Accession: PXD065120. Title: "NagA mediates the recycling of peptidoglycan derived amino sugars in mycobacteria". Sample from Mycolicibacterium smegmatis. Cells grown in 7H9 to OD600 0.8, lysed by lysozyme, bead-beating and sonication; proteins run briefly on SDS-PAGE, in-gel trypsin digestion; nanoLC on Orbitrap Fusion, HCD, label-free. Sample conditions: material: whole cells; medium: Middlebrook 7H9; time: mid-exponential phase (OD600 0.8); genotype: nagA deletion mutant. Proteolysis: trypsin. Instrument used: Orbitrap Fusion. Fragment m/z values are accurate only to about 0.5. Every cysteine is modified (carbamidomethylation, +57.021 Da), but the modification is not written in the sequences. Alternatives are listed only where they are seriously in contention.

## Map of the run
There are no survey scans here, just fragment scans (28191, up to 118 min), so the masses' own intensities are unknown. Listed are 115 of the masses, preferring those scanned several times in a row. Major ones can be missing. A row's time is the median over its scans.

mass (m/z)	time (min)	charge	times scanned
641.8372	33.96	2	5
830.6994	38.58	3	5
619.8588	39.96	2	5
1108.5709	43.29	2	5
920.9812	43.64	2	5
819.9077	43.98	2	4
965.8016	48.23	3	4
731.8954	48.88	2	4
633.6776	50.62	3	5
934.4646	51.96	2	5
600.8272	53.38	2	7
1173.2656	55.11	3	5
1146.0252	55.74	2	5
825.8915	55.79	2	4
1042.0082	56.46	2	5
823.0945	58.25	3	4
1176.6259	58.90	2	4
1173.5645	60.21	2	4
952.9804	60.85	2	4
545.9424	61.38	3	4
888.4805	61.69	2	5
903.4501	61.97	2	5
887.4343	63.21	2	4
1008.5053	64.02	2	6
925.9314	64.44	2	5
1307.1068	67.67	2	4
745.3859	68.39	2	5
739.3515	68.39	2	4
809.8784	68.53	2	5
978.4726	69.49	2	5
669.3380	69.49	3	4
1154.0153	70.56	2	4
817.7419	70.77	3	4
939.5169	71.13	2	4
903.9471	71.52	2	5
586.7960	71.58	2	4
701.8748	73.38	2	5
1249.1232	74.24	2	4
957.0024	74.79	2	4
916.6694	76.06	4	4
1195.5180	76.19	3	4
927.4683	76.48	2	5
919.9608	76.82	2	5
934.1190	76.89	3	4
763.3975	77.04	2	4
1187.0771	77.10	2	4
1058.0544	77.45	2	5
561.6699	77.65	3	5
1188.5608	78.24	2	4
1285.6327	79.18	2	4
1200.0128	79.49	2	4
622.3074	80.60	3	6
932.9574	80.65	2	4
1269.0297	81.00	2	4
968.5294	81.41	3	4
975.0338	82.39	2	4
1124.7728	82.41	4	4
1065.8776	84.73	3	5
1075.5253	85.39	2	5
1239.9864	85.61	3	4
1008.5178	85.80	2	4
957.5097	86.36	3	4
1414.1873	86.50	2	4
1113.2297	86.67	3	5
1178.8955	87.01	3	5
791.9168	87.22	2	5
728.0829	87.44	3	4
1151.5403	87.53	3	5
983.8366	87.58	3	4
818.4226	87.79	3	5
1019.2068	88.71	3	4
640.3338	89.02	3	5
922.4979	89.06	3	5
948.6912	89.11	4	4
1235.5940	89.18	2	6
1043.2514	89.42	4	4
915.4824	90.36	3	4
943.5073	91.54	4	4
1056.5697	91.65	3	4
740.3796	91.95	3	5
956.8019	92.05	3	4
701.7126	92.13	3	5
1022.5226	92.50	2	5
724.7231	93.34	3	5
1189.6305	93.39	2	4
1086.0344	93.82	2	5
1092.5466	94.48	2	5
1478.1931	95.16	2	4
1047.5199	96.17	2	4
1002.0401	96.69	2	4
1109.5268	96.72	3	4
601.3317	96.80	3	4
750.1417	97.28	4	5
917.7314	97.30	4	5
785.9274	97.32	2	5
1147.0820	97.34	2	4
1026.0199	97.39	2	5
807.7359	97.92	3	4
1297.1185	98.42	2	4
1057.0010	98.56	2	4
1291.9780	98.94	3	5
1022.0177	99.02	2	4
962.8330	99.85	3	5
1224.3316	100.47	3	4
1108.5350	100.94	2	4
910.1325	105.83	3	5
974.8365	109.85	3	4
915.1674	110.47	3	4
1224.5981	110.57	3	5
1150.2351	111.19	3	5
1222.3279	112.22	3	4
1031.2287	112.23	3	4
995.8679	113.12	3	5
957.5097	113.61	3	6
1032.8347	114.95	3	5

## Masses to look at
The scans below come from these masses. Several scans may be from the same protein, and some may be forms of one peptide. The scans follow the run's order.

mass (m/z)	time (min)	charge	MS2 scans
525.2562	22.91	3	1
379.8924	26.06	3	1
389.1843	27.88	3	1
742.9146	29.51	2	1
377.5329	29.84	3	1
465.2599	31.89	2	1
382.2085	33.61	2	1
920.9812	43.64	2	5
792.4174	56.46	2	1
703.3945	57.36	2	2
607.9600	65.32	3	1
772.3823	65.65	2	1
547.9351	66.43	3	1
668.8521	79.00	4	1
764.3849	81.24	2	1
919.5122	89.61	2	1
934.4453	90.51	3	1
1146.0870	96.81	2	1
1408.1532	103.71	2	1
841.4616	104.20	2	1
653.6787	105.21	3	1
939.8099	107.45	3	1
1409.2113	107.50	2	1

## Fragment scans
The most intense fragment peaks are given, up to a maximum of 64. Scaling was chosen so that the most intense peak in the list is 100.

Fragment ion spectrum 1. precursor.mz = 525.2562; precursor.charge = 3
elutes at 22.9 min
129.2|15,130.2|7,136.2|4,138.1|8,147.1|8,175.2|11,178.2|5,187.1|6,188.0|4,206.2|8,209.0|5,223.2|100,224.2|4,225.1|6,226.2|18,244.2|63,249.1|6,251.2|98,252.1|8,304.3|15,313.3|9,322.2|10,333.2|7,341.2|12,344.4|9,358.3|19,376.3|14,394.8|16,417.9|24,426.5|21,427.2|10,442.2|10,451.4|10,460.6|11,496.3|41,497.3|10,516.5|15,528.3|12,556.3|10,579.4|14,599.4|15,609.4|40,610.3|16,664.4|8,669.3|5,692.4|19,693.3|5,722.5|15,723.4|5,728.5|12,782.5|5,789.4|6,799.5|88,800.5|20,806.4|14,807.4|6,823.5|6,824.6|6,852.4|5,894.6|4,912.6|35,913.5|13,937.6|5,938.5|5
Candidates:
#1 GAM[+15.9949]HSHNTLIYSAR | confident
Matched peaks: y_4 496.3 | y_5 609.4 | b_8-18^2 417.9 | y_5 M+1 610.3 | b_2 129.2 | y_6 722.5 | b_7^2 376.3 | y_1 175.2 | y_4 M+1 497.3 | y_3 333.2 | y_7 823.5 | b_8 852.4 | y_8 937.6 | imm(Y) 136.2

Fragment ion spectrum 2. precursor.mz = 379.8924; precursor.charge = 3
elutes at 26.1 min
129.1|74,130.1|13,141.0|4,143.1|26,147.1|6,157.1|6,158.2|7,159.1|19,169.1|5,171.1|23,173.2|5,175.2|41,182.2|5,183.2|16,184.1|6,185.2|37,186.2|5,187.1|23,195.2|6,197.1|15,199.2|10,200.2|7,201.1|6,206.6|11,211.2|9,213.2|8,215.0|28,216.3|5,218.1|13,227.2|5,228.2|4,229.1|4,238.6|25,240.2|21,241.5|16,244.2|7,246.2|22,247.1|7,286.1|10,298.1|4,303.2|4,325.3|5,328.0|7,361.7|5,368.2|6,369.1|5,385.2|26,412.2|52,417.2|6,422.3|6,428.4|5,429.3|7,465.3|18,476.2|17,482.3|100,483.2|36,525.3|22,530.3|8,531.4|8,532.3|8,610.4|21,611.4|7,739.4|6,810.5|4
Candidates:
#1 IVDAEKPPLR | confident
Matched peaks: y_4 482.3 | y_1 175.2 | a_2 185.2 | y_4 M+1 483.2 | y_3 385.2 | y_5 610.4 | y_4-17 465.3 | b_2 213.2 | b_3 328.0 | y_5 M+1 611.4 | y_6 739.4 | y_1-18 157.1 | b_2-18 195.2 | y_7 810.5

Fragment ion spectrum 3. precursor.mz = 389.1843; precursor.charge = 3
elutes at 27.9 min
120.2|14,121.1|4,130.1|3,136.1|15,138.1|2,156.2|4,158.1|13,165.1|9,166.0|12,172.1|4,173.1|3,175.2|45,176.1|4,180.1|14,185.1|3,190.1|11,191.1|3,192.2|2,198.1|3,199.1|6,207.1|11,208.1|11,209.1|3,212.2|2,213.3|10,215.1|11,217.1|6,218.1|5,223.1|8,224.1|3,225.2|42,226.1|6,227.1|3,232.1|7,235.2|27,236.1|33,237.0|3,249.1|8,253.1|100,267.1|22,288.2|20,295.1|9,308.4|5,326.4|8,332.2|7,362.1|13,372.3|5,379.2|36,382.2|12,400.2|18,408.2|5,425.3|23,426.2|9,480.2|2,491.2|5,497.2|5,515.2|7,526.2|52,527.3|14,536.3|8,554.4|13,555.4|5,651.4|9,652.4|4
Candidates:
#1 DHFDPEHLR | confident
Matched peaks: b_2 253.1 | y_8^2 526.2 | y_1 175.2 | a_2 225.2 | b_2-18 235.2 | y_3 425.3 | y_2 288.2 | b_3 400.2 | imm(F) 120.2 | y_4 554.4 | y_1-17 158.1 | b_3-18 382.2 | y_3^2 213.3 | y_5 651.4 | y_3 M+1 426.2 | y_5^2 326.4 | b_4 515.2 | y_3-17 408.2 | a_3 372.3 | y_4 M+1 555.4 | b_4-18 497.2 | y_5 M+1 652.4

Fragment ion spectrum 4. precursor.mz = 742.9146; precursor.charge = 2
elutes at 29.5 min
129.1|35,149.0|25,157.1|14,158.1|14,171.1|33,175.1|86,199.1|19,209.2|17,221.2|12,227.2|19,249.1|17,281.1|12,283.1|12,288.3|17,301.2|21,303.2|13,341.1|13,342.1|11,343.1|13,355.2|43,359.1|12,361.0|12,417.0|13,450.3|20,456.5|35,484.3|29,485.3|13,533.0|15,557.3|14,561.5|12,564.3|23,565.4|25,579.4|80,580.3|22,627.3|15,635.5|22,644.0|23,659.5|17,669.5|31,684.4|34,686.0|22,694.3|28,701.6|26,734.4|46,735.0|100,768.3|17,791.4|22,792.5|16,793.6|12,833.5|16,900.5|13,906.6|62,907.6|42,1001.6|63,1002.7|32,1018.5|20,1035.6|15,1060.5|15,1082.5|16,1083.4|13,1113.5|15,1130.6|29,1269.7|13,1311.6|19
Candidates:
#1 VVREPIPDEKFR | confident
Matched peaks: y_1 175.1 | y_4 579.4 | y_8 1001.6 | b_8 906.6 | b_3 355.2 | b_8 M+1 907.6 | a_2 171.1 | y_8 M+1 1002.7 | y_9 1130.6 | b_4 484.3 | y_5 694.3 | y_10^2 644.0 | b_5-17 564.3 | y_6 or b_7 791.4 | y_4 M+1 580.3 | b_9-17 1018.5 | y_3 450.3 | b_2 199.1 | y_9-17 1113.5 | b_9 1035.6 | y_1-18 157.1 | y_10-17 1269.7 | b_4 M+1 485.3

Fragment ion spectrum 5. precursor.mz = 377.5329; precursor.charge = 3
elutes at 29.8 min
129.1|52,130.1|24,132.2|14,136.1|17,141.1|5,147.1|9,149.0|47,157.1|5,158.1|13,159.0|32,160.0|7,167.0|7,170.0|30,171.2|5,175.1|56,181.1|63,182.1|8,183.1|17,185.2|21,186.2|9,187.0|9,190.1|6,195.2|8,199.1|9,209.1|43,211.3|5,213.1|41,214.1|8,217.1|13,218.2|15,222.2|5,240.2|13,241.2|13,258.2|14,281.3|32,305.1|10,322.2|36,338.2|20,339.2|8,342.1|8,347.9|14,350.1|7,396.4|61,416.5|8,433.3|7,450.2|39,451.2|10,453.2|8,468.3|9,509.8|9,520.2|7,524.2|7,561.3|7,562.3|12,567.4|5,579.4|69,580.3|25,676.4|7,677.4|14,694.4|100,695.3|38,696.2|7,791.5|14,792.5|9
Compared with scan 4, the neutral mass is about 354.24 Da lighter. Shared peaks include that scan's y_1, y_3, y_4 and y_5.
Candidates:
#1 EPIPDEKFR | confident
Matched peaks: y_5 694.4 | y_4 579.4 | y_6^2 396.4 | y_1 175.1 | b_2-18 209.1 | y_3 450.2 | y_5 M+1 695.3 | y_2 322.2 | y_4 M+1 580.3 | y_5^2 347.9 | y_5-17 677.4 | y_6 791.5 | y_1-17 158.1 | y_4-17 562.3 | y_3 M+1 451.2 | a_2 199.1 | y_6 M+1 792.5 | y_7^2 453.2 | y_4-18 561.3 | y_5-18 676.4 | y_3-17 433.3 | y_1-18 157.1

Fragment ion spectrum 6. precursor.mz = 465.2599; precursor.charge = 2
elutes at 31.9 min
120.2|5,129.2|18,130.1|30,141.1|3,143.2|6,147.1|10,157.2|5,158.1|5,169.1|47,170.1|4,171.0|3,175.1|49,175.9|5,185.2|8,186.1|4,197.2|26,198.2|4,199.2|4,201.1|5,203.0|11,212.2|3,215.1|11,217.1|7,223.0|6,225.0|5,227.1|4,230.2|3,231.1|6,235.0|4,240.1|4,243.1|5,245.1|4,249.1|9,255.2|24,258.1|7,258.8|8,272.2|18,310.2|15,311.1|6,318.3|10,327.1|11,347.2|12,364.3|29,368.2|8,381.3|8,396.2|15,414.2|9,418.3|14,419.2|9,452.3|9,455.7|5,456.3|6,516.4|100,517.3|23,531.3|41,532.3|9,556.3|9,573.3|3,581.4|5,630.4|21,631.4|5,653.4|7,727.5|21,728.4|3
Candidates:
#1 MAPVLAAEK | confident
Matched peaks: a_2 175.1 | y_5 531.3 | y_1-17 130.1 | y_7^2 364.3 | y_6 630.4 | y_7 727.5 | y_1-18 129.2 | a_3 272.2 | y_4 418.3 | y_3 347.2 | b_2 203.0 | y_1 147.1 | y_5 M+1 532.3 | b_4-18 381.3 | b_2-18 185.2 | parent-18^2 456.3 | y_6 M+1 631.4 | y_7 M+1 728.4

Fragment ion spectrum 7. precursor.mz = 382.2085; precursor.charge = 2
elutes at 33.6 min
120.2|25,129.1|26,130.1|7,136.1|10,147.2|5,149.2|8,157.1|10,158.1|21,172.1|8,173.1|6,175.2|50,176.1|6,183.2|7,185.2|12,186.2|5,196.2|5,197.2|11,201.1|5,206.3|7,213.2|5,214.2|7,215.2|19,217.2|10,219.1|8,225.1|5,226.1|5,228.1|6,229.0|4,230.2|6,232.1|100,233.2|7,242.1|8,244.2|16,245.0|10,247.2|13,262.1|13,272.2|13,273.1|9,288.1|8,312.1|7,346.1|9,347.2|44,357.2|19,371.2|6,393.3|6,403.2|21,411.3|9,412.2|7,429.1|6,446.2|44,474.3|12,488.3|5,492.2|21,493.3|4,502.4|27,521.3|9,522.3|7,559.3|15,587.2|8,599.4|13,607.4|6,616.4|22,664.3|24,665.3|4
Candidates:
#1 VGDGFIR | likely
Matched peaks: y_1 175.2 | a_2 129.1 | imm(F) 120.2 | y_6 664.3 | y_4 492.2 | y_1-17 158.1 | a_3 244.2 | b_3 272.2 | b_2 157.1 | y_2 288.1 | y_4 M+1 493.3 | y_6 M+1 665.3

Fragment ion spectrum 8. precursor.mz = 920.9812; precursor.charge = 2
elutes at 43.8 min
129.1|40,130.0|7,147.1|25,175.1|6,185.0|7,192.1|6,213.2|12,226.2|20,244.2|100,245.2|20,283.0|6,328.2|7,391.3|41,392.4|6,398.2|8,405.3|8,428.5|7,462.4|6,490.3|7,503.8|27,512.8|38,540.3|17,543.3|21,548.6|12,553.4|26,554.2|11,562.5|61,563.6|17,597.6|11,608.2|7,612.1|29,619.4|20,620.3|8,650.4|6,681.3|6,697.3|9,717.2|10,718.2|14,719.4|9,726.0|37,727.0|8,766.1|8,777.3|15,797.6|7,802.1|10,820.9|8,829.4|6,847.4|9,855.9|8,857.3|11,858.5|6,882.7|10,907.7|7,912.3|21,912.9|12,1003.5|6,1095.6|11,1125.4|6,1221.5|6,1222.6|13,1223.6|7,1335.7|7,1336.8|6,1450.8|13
Candidates:
#1 LTGRDHNETVVLDFPK | confident
Matched peaks: y_2 or a_3 244.2 | b_10^2 562.5 | y_3 391.3 | y_1-18 129.1 | b_9^2 512.8 | b_13^2 726.0 | b_11^2 612.1 | y_1 147.1 | b_5 543.3 | parent-18^2 912.3 | y_2-18 226.2 | y_5 619.4 | b_7-17 777.3 | b_13 1450.8 | b_11 1222.6 | a_10 1095.6 | y_5 M+1 620.3 | b_11 M+1 1223.6 | b_12 1335.7 | b_8^2 462.4 | b_12 M+1 1336.8 | y_3 M+1 392.4

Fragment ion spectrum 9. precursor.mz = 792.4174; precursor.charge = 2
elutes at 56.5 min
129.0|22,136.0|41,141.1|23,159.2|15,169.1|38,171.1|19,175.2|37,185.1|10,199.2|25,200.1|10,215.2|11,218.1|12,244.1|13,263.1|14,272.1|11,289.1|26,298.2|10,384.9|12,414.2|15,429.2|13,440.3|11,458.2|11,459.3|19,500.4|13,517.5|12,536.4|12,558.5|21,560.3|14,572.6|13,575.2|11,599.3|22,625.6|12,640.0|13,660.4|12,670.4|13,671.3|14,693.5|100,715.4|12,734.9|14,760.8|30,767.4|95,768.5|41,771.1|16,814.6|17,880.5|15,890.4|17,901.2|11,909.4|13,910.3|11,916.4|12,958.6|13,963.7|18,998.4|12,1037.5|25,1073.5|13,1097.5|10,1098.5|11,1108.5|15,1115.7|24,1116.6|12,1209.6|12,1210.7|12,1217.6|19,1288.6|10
Candidates:
#1 VVPAGSDGDDVLAVAAK | confident
Matched peaks: y_15^2 693.5 | y_3 289.1 | b_2 199.2 | y_1-18 129.0 | a_2 171.1 | y_5 459.3 | y_13 1217.6 | y_7 671.3 | y_11 1073.5 | y_10 958.6 | y_6 572.6 | y_2 218.1 | y_14 1288.6

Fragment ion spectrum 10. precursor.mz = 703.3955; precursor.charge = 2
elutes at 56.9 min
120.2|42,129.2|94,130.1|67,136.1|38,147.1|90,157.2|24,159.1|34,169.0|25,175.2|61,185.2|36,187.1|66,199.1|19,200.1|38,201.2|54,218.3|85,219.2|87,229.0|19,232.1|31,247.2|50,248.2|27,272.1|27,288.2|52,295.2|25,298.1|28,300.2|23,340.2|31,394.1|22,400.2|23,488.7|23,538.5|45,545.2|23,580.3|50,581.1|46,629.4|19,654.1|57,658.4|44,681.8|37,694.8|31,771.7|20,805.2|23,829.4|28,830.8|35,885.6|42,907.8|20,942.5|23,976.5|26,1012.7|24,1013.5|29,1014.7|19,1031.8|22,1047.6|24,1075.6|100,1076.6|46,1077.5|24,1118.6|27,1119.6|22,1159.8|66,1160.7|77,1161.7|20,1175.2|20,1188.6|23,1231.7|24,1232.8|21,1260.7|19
Candidates:
#1 VFFGERPLEIAK | confident
Matched peaks: b_9 1075.6 | y_1-18 129.2 | y_1 147.1 | a_2 219.2 | y_2 218.3 | y_10 1159.8 | y_11^2 654.1 | b_5 580.3 | b_2 247.2 | b_9 M+1 1076.6 | b_9^2 538.5 | imm(F) 120.2 | y_2-18 200.1 | y_9 1012.7 | a_11 1231.7 | a_9 1047.6 | b_10 1188.6 | b_3 394.1 | b_2-18 229.0

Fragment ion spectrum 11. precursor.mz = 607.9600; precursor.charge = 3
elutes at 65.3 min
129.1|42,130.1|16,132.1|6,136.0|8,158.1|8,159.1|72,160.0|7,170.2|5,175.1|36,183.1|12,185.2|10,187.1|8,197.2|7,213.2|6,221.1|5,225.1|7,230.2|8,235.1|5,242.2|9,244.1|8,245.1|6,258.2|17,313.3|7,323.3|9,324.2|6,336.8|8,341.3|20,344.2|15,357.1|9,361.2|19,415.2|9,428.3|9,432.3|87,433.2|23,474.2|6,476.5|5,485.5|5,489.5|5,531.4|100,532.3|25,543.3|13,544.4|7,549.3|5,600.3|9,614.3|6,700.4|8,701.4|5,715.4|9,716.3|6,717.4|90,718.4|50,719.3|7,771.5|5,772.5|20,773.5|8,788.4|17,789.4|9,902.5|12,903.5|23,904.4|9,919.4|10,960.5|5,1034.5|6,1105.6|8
Candidates:
#1 DEEPDWVNTIFLSTR | probable
Matched peaks: imm(W) 159.1 | y_1 175.1 | b_6 772.5 | y_2-18 258.2 | b_10^2 600.3 | y_1-17 158.1 | b_6 M+1 773.5

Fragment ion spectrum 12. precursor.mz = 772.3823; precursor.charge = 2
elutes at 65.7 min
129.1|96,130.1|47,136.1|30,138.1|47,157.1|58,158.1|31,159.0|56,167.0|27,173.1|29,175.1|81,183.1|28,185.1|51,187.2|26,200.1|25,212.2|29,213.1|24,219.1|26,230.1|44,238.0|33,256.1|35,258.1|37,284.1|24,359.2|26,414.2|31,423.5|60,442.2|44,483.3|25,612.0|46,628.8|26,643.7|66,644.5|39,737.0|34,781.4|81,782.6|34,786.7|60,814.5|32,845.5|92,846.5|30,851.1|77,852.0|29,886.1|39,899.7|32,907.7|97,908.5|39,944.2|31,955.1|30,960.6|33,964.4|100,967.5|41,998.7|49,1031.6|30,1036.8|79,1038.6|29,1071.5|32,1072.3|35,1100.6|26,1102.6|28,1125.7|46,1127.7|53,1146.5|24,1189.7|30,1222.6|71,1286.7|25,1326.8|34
Candidates:
#1 WAPSAGEPM[+15.9949]LEALR | confident
Matched peaks: y_7 845.5 | y_1 175.1 | y_12^2 643.7 | y_7^2 423.5 | y_1-18 157.1 | a_2 230.1 | b_4 442.2 | b_2 258.1 | y_7 M+1 846.5 | y_9 1031.6 | y_11 1189.7 | b_10-18 1038.6 | y_10 1102.6 | y_3 359.2 | y_12 1286.7

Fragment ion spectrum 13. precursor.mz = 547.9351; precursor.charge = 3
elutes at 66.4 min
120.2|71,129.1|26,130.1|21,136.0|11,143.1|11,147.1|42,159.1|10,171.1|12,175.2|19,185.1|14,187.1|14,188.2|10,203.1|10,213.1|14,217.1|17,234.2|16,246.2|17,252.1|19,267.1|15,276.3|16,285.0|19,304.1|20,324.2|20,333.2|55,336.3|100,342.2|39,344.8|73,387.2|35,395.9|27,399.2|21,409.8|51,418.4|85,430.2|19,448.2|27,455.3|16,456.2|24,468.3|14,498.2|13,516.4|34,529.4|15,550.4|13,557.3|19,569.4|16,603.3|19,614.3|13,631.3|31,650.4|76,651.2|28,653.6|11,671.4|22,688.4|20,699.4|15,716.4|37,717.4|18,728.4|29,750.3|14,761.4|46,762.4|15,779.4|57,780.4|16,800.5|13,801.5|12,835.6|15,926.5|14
Candidates:
#1 LGFHNFFETTDSVK | confident
Matched peaks: y_6 650.4 | imm(F) 120.2 | y_7 779.4 | y_3 333.2 | y_1 147.1 | b_6 716.4 | y_6 M+1 651.2 | y_4 448.2 | y_1-18 129.1 | y_4-18 430.2 | b_6 M+1 717.4 | y_2 246.2 | b_5 569.4 | y_7 M+1 780.4 | y_8 926.5 | b_2 171.1 | a_2 143.1

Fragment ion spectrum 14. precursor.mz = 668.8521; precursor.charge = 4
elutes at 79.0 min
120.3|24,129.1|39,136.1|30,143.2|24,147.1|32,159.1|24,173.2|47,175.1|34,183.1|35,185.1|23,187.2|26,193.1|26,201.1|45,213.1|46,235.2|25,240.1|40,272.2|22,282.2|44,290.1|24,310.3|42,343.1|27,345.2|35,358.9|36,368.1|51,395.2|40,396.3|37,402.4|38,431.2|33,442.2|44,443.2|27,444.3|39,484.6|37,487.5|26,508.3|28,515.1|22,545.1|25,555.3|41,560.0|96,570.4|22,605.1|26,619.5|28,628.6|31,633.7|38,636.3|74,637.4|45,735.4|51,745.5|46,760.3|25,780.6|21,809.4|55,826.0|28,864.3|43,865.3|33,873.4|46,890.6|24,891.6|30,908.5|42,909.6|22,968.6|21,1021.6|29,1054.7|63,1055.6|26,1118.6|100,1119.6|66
Candidates:
#1 SGHIIQVSSIGGISAFPLVGM[+15.9949]YHASK | confident
Matched peaks: y_10 1118.6 | b_6 636.3 | y_10 M+1 1119.6 | y_7 809.4 | b_7 735.4 | b_3 282.2 | y_4 442.2 | y_8 908.5 | b_4 395.2 | y_1-18 129.1 | y_1 147.1 | imm(Y) 136.1 | y_9 1021.6 | y_16^2 826.0 | b_5 508.3 | imm(F) 120.3

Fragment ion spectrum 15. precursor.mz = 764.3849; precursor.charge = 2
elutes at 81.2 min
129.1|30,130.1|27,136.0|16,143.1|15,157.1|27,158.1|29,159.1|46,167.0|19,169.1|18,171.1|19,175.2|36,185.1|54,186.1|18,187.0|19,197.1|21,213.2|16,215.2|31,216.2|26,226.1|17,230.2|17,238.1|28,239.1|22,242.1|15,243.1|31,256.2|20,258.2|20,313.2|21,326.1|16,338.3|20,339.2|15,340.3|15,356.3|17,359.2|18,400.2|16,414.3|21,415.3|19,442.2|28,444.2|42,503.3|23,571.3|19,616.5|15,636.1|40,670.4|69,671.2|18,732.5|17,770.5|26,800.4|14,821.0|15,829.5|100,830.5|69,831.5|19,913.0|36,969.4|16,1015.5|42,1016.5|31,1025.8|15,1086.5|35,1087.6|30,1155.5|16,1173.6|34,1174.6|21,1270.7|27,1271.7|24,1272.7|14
Relative to scan 12, this peptide measures about 15.99 Da lighter. Shared peaks include scan 12's b_2, b_4, y_1 and y_3. Moved by the same mass: that scan's y_7 to 829.5, y_9 to 1015.5, y_10 to 1086.5, y_11 to 1173.6, y_12 to 1270.7.
Candidates:
#1 WAPSAGEPMLEALR | confident
Matched peaks: y_7 829.5 | y_7 M+1 830.5 | y_9 1015.5 | y_12^2 636.1 | y_1 175.2 | y_10 1086.5 | y_11 1173.6 | y_9 M+1 1016.5 | y_10 M+1 1087.6 | y_1-17 158.1 | b_4 442.2 | y_1-18 157.1 | y_12 1270.7 | y_12 M+1 1271.7 | a_4 414.3 | y_11 M+1 1174.6 | b_2 258.2 | y_3 359.2 | a_2 230.2 | y_6 732.5

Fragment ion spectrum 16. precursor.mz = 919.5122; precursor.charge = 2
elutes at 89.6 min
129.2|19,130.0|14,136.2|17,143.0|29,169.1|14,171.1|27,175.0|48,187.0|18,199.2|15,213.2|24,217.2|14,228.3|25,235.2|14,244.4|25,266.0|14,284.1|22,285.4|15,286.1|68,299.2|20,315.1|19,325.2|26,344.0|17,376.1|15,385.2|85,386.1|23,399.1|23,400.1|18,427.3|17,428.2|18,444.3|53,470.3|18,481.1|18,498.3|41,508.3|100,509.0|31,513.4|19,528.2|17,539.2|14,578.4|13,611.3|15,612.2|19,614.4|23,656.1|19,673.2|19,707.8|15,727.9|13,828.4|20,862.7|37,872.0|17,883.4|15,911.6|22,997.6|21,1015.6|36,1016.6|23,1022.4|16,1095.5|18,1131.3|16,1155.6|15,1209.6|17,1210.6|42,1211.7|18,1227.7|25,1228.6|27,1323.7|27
Candidates:
#1 DAVVLLPDYPVPDLRR | confident
Matched peaks: y_8^2 508.3 | b_4 385.2 | b_3 286.1 | y_3 444.3 | y_1 175.0 | y_10-17 1210.6 | b_5 498.3 | y_8 1015.6 | y_11-17 1323.7 | y_10 1227.7 | y_10^2 614.4 | y_8 M+1 1016.6 | b_4 M+1 386.1 | y_8-18 997.6 | b_2 187.0 | a_5 470.3 | y_10-17 M+1 1211.7 | imm(Y) 136.2 | y_3-17 427.3 | b_6 611.3 | b_2-18 169.1

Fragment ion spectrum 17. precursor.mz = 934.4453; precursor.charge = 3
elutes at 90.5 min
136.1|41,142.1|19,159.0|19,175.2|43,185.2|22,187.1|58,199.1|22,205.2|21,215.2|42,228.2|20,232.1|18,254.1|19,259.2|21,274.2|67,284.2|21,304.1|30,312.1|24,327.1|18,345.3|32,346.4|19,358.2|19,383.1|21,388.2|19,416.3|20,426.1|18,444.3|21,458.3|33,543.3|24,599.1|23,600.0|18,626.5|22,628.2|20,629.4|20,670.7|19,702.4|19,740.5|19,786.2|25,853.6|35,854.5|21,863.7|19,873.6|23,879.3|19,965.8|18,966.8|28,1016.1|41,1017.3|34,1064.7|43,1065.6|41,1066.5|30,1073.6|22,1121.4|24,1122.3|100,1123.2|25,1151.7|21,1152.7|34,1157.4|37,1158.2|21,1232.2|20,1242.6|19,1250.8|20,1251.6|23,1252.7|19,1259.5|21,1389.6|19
Candidates:
#1 FGVVEGNTLTCNLHGWQWNLENGR | probable
Matched peaks: b_2-18 187.1 | y_1 175.2 | b_3 304.1 | b_2 205.2 | y_10 1259.5 | imm(W) 159.0 | y_6 702.4 | y_10-17 1242.6 | y_2 232.1

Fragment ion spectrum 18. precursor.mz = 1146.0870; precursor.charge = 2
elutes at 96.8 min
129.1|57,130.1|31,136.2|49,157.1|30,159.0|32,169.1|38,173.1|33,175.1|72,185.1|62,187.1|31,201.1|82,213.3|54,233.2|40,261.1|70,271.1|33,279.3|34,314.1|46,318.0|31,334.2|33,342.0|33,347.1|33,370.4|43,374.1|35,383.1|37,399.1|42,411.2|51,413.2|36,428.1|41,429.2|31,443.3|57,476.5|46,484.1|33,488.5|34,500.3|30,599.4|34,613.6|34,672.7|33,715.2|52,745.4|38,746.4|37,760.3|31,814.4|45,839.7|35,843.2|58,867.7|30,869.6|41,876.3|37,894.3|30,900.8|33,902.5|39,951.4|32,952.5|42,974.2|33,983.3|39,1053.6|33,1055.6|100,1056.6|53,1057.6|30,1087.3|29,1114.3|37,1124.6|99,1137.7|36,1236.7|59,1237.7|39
Candidates:
#1 TVLRDEEPDWVNTIFLSTR | probable
Matched peaks: b_9 1055.6 | b_2 201.1 | y_1 175.1 | y_10 1236.7 | b_9 M+1 1056.6 | b_3 314.1 | y_4 476.5 | y_10 M+1 1237.7 | a_2 173.1 | y_8 951.4 | imm(W) 159.0 | y_1-18 157.1

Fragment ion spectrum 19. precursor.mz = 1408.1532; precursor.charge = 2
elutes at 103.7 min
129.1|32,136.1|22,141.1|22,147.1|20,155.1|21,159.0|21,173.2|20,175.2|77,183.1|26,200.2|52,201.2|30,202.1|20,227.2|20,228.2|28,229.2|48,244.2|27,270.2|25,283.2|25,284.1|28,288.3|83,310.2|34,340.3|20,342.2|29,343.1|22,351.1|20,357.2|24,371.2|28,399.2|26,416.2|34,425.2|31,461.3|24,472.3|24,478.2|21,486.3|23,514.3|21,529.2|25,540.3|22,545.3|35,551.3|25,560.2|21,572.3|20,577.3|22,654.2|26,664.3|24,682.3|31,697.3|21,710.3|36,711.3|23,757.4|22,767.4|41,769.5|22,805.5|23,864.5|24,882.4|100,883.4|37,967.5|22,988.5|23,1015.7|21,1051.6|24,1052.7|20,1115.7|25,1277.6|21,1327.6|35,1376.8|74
Candidates:
#1 DLNDDHGDPANIFPDQM[+15.9949]VFLEQLR | confident
Matched peaks: b_8 882.4 | y_2 288.3 | y_1 175.2 | b_2 229.2 | b_7 767.4 | b_8 M+1 883.4 | b_6 710.3 | y_4 545.3 | y_3 416.2 | a_6 682.3 | y_2-18 270.2 | y_8 1051.6 | b_8-18 864.5 | y_6 805.5 | y_16^2 967.5 | b_12 1277.6 | y_8 M+1 1052.7

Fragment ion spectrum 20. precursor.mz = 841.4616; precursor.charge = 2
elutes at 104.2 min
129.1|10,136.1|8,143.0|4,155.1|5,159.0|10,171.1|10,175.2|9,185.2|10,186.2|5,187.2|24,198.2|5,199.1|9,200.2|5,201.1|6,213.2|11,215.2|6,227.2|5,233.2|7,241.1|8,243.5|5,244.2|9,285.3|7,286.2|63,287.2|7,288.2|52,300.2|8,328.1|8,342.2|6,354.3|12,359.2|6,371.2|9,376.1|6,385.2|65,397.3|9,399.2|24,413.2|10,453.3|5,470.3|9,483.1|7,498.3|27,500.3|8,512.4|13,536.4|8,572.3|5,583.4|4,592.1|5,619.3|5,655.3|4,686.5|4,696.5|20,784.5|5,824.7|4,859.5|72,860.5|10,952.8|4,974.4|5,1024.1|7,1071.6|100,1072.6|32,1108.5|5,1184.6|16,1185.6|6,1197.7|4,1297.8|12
Relative to scan 16, this peptide measures about 156.10 Da lighter. The peaks in common include that scan's b_2, b_3, b_4, b_5 and y_1. Moved by the same mass, divided by the ion's charge: scan 16's y_3 to 288.2 (y_2 here), y_8 to 859.5 (y_7 here), y_10 to 1071.6 (y_9 here), y_10^2 to 536.4 (y_9^2 here).
Candidates:
#1 DAVVLLPDYPVPDLR | confident
Matched peaks: y_9 1071.6 | y_7 859.5 | b_4 385.2 | b_3 286.2 | y_2 288.2 | y_9 M+1 1072.6 | b_5 498.3 | b_2 187.2 | y_6 696.5 | y_10 1184.6 | y_11 1297.8 | a_2 159.0 | y_7 M+1 860.5 | a_5 470.3 | y_1 175.2 | imm(Y) 136.1 | y_9^2 536.4 | y_4 500.3 | y_10 M+1 1185.6 | y_8 974.4 | a_6 583.4

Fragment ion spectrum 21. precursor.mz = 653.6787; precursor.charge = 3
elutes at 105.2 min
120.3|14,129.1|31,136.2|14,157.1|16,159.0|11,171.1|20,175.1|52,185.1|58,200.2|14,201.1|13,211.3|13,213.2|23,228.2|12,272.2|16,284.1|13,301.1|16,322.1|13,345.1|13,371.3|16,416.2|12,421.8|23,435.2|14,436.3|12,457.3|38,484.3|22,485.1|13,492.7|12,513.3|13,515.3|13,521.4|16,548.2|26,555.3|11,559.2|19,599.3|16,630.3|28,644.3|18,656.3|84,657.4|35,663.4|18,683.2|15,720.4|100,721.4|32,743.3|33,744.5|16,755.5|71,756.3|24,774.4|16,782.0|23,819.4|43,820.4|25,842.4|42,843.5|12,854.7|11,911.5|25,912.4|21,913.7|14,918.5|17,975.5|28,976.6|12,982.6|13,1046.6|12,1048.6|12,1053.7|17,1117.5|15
Candidates:
#1 IVDDTGAAVAAGVVGDLLM[+15.9949]R | confident
Matched peaks: y_6 720.4 | a_2 185.1 | y_1 175.1 | y_7 819.4 | b_9 842.4 | b_10^2 457.3 | b_8 743.3 | y_6 M+1 721.4 | y_9 975.5 | y_4 548.2 | y_7 M+1 820.4 | b_2 213.2 | y_11^2 559.2 | y_5 663.4 | y_13^2 or a_7 644.3 | y_8 918.5 | b_12^2 521.4 | y_1-18 157.1 | b_8 M+1 744.5 | y_11 1117.5 | y_3 435.2 | y_2 322.1 | y_9 M+1 976.6 | b_9 M+1 843.5 | y_10 1046.6 | b_11^2 492.7

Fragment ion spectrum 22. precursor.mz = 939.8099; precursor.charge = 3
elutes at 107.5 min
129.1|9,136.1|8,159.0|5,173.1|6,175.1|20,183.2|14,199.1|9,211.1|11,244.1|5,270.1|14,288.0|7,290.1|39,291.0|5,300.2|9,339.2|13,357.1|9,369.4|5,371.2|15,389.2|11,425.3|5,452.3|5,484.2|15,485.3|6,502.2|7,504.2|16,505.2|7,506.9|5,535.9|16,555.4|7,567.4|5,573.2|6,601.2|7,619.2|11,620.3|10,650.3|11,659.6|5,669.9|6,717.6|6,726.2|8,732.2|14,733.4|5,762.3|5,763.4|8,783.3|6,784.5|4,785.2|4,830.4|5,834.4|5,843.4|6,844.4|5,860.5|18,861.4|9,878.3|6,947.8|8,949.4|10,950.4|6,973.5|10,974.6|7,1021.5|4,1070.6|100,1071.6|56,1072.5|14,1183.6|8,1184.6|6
Candidates:
#1 DTATLADLADKYGDALLPLQLDVDDR | confident
Matched peaks: y_9 1070.6 | y_9 M+1 1071.6 | y_2 290.1 | y_1 175.1 | y_7 860.5 | y_9^2 535.9 | y_4 504.2 | b_5-18 484.2 | b_4-18 371.2 | y_6 732.2 | b_3-18 270.1 | y_5 619.2 | b_4 389.2 | y_8 973.5 | y_7 M+1 861.4 | b_2-18 199.1 | y_10 1183.6 | b_14^2 726.2 | imm(Y) 136.1 | y_8 M+1 974.6 | b_5 502.2 | y_5-18 601.2 | y_4 M+1 505.2 | b_3 288.0 | y_10 M+1 1184.6 | b_8-18 783.3 | b_5-18 M+1 485.3 | b_6 573.2 | y_6 M+1 733.4

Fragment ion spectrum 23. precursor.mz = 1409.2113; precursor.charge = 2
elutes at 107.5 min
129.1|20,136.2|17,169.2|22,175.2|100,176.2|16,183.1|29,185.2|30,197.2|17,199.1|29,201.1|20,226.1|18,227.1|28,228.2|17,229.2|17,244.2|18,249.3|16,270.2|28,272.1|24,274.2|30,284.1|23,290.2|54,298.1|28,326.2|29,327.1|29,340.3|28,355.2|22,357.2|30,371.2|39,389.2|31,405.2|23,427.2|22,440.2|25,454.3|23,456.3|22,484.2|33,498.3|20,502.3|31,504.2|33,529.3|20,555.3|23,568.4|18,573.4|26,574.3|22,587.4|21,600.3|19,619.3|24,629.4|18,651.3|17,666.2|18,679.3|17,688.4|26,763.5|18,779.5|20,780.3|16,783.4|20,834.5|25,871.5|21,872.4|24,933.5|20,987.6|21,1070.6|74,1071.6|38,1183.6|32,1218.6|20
The same neutral mass as scan 22, in a different charge state and at about the same time. The peaks in common include scan 22's b_5, b_6, y_1, y_2, y_4, y_5, y_9 and y_10.
Candidates:
#1 DTATLADLADKYGDALLPLQLDVDDR | confident
Matched peaks: y_1 175.2 | y_9 1070.6 | y_2 290.2 | b_4-18 371.2 | y_9 M+1 1071.6 | y_4 504.2 | b_5-18 484.2 | y_10 1183.6 | b_4 389.2 | b_5 502.3 | b_2-18 199.1 | b_3-18 270.2 | b_7 688.4 | b_6 573.4 | b_9 872.4 | y_5 619.3 | y_2-18 272.1 | b_6-18 555.3 | y_3 405.2 | b_8-18 783.4 | imm(Y) 136.2

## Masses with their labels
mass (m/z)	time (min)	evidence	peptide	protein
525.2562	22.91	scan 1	GAM[+15.9949]HSHNTLIYSAR	Long-chain-fatty-acid--CoA ligase FadD13 (A0QZQ6)
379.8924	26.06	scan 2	IVDAEKPPLR	Short chain dehydrogenase (A0QRH0)
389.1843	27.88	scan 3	DHFDPEHLR	MSMEG_6410
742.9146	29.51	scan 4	VVREPIPDEKFR	MSMEG_6410
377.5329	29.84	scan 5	EPIPDEKFR	MSMEG_6410
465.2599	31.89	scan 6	MAPVLAAEK	MSMEG_6410
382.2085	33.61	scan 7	VGDGFIR (uncertain)	-
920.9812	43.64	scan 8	LTGRDHNETVVLDFPK	MSMEG_6410
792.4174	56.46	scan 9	VVPAGSDGDDVLAVAAK	Transcriptional regulator (A0QRN2)
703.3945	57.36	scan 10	VFFGERPLEIAK	Short chain dehydrogenase (A0QRH0)
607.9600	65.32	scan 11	DEEPDWVNTIFLSTR	MSMEG_6410
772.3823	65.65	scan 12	WAPSAGEPM[+15.9949]LEALR	MSMEG_6410
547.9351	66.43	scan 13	LGFHNFFETTDSVK	MSMEG_6410
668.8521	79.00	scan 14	SGHIIQVSSIGGISAFPLVGM[+15.9949]YHASK	Short chain dehydrogenase (A0QRH0)
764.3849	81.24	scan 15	WAPSAGEPMLEALR	MSMEG_6410
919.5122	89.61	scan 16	DAVVLLPDYPVPDLRR	MSMEG_6410
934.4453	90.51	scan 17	FGVVEGNTLTCNLHGWQWNLENGR	MSMEG_6410
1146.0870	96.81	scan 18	TVLRDEEPDWVNTIFLSTR	MSMEG_6410
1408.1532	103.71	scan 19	DLNDDHGDPANIFPDQM[+15.9949]VFLEQLR	MSMEG_6410
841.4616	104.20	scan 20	DAVVLLPDYPVPDLR	MSMEG_6410
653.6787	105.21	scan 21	IVDDTGAAVAAGVVGDLLM[+15.9949]R	Long-chain-fatty-acid--CoA ligase FadD13 (A0QZQ6)
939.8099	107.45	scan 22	DTATLADLADKYGDALLPLQLDVDDR	Short chain dehydrogenase (A0QRH0)
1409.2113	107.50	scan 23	DTATLADLADKYGDALLPLQLDVDDR	Short chain dehydrogenase (A0QRH0)

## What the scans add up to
- Scans 1 and 21: 2 peptides of Long-chain-fatty-acid--CoA ligase FadD13 (MSMEG_4112, A0QZQ6). These scans cover residues 222-235 and 388-407 of its 555 residues.
- Scans 2, 10, 14, 22 and 23: 4 peptides of Short chain dehydrogenase (MSMEG_1114, A0QRH0). These scans cover residues 36-61, 128-153 and 231-252 of its 274 residues.
- Scans 3, 4, 5, 6, 8, 11, 12, 13, 15, 16, 17, 18, 19 and 20: 13 peptides of Putative Rieske 2Fe-2S iron-sulfur protein MSMEG_6410/MSMEI_6242 (MSMEG_6410, A0R635). These scans cover residues 62-70, 76-91, 96-109, 236-259, 311-319, 322-335, 360-375, 377-388, 400-418 and 481-504 of its 518 residues.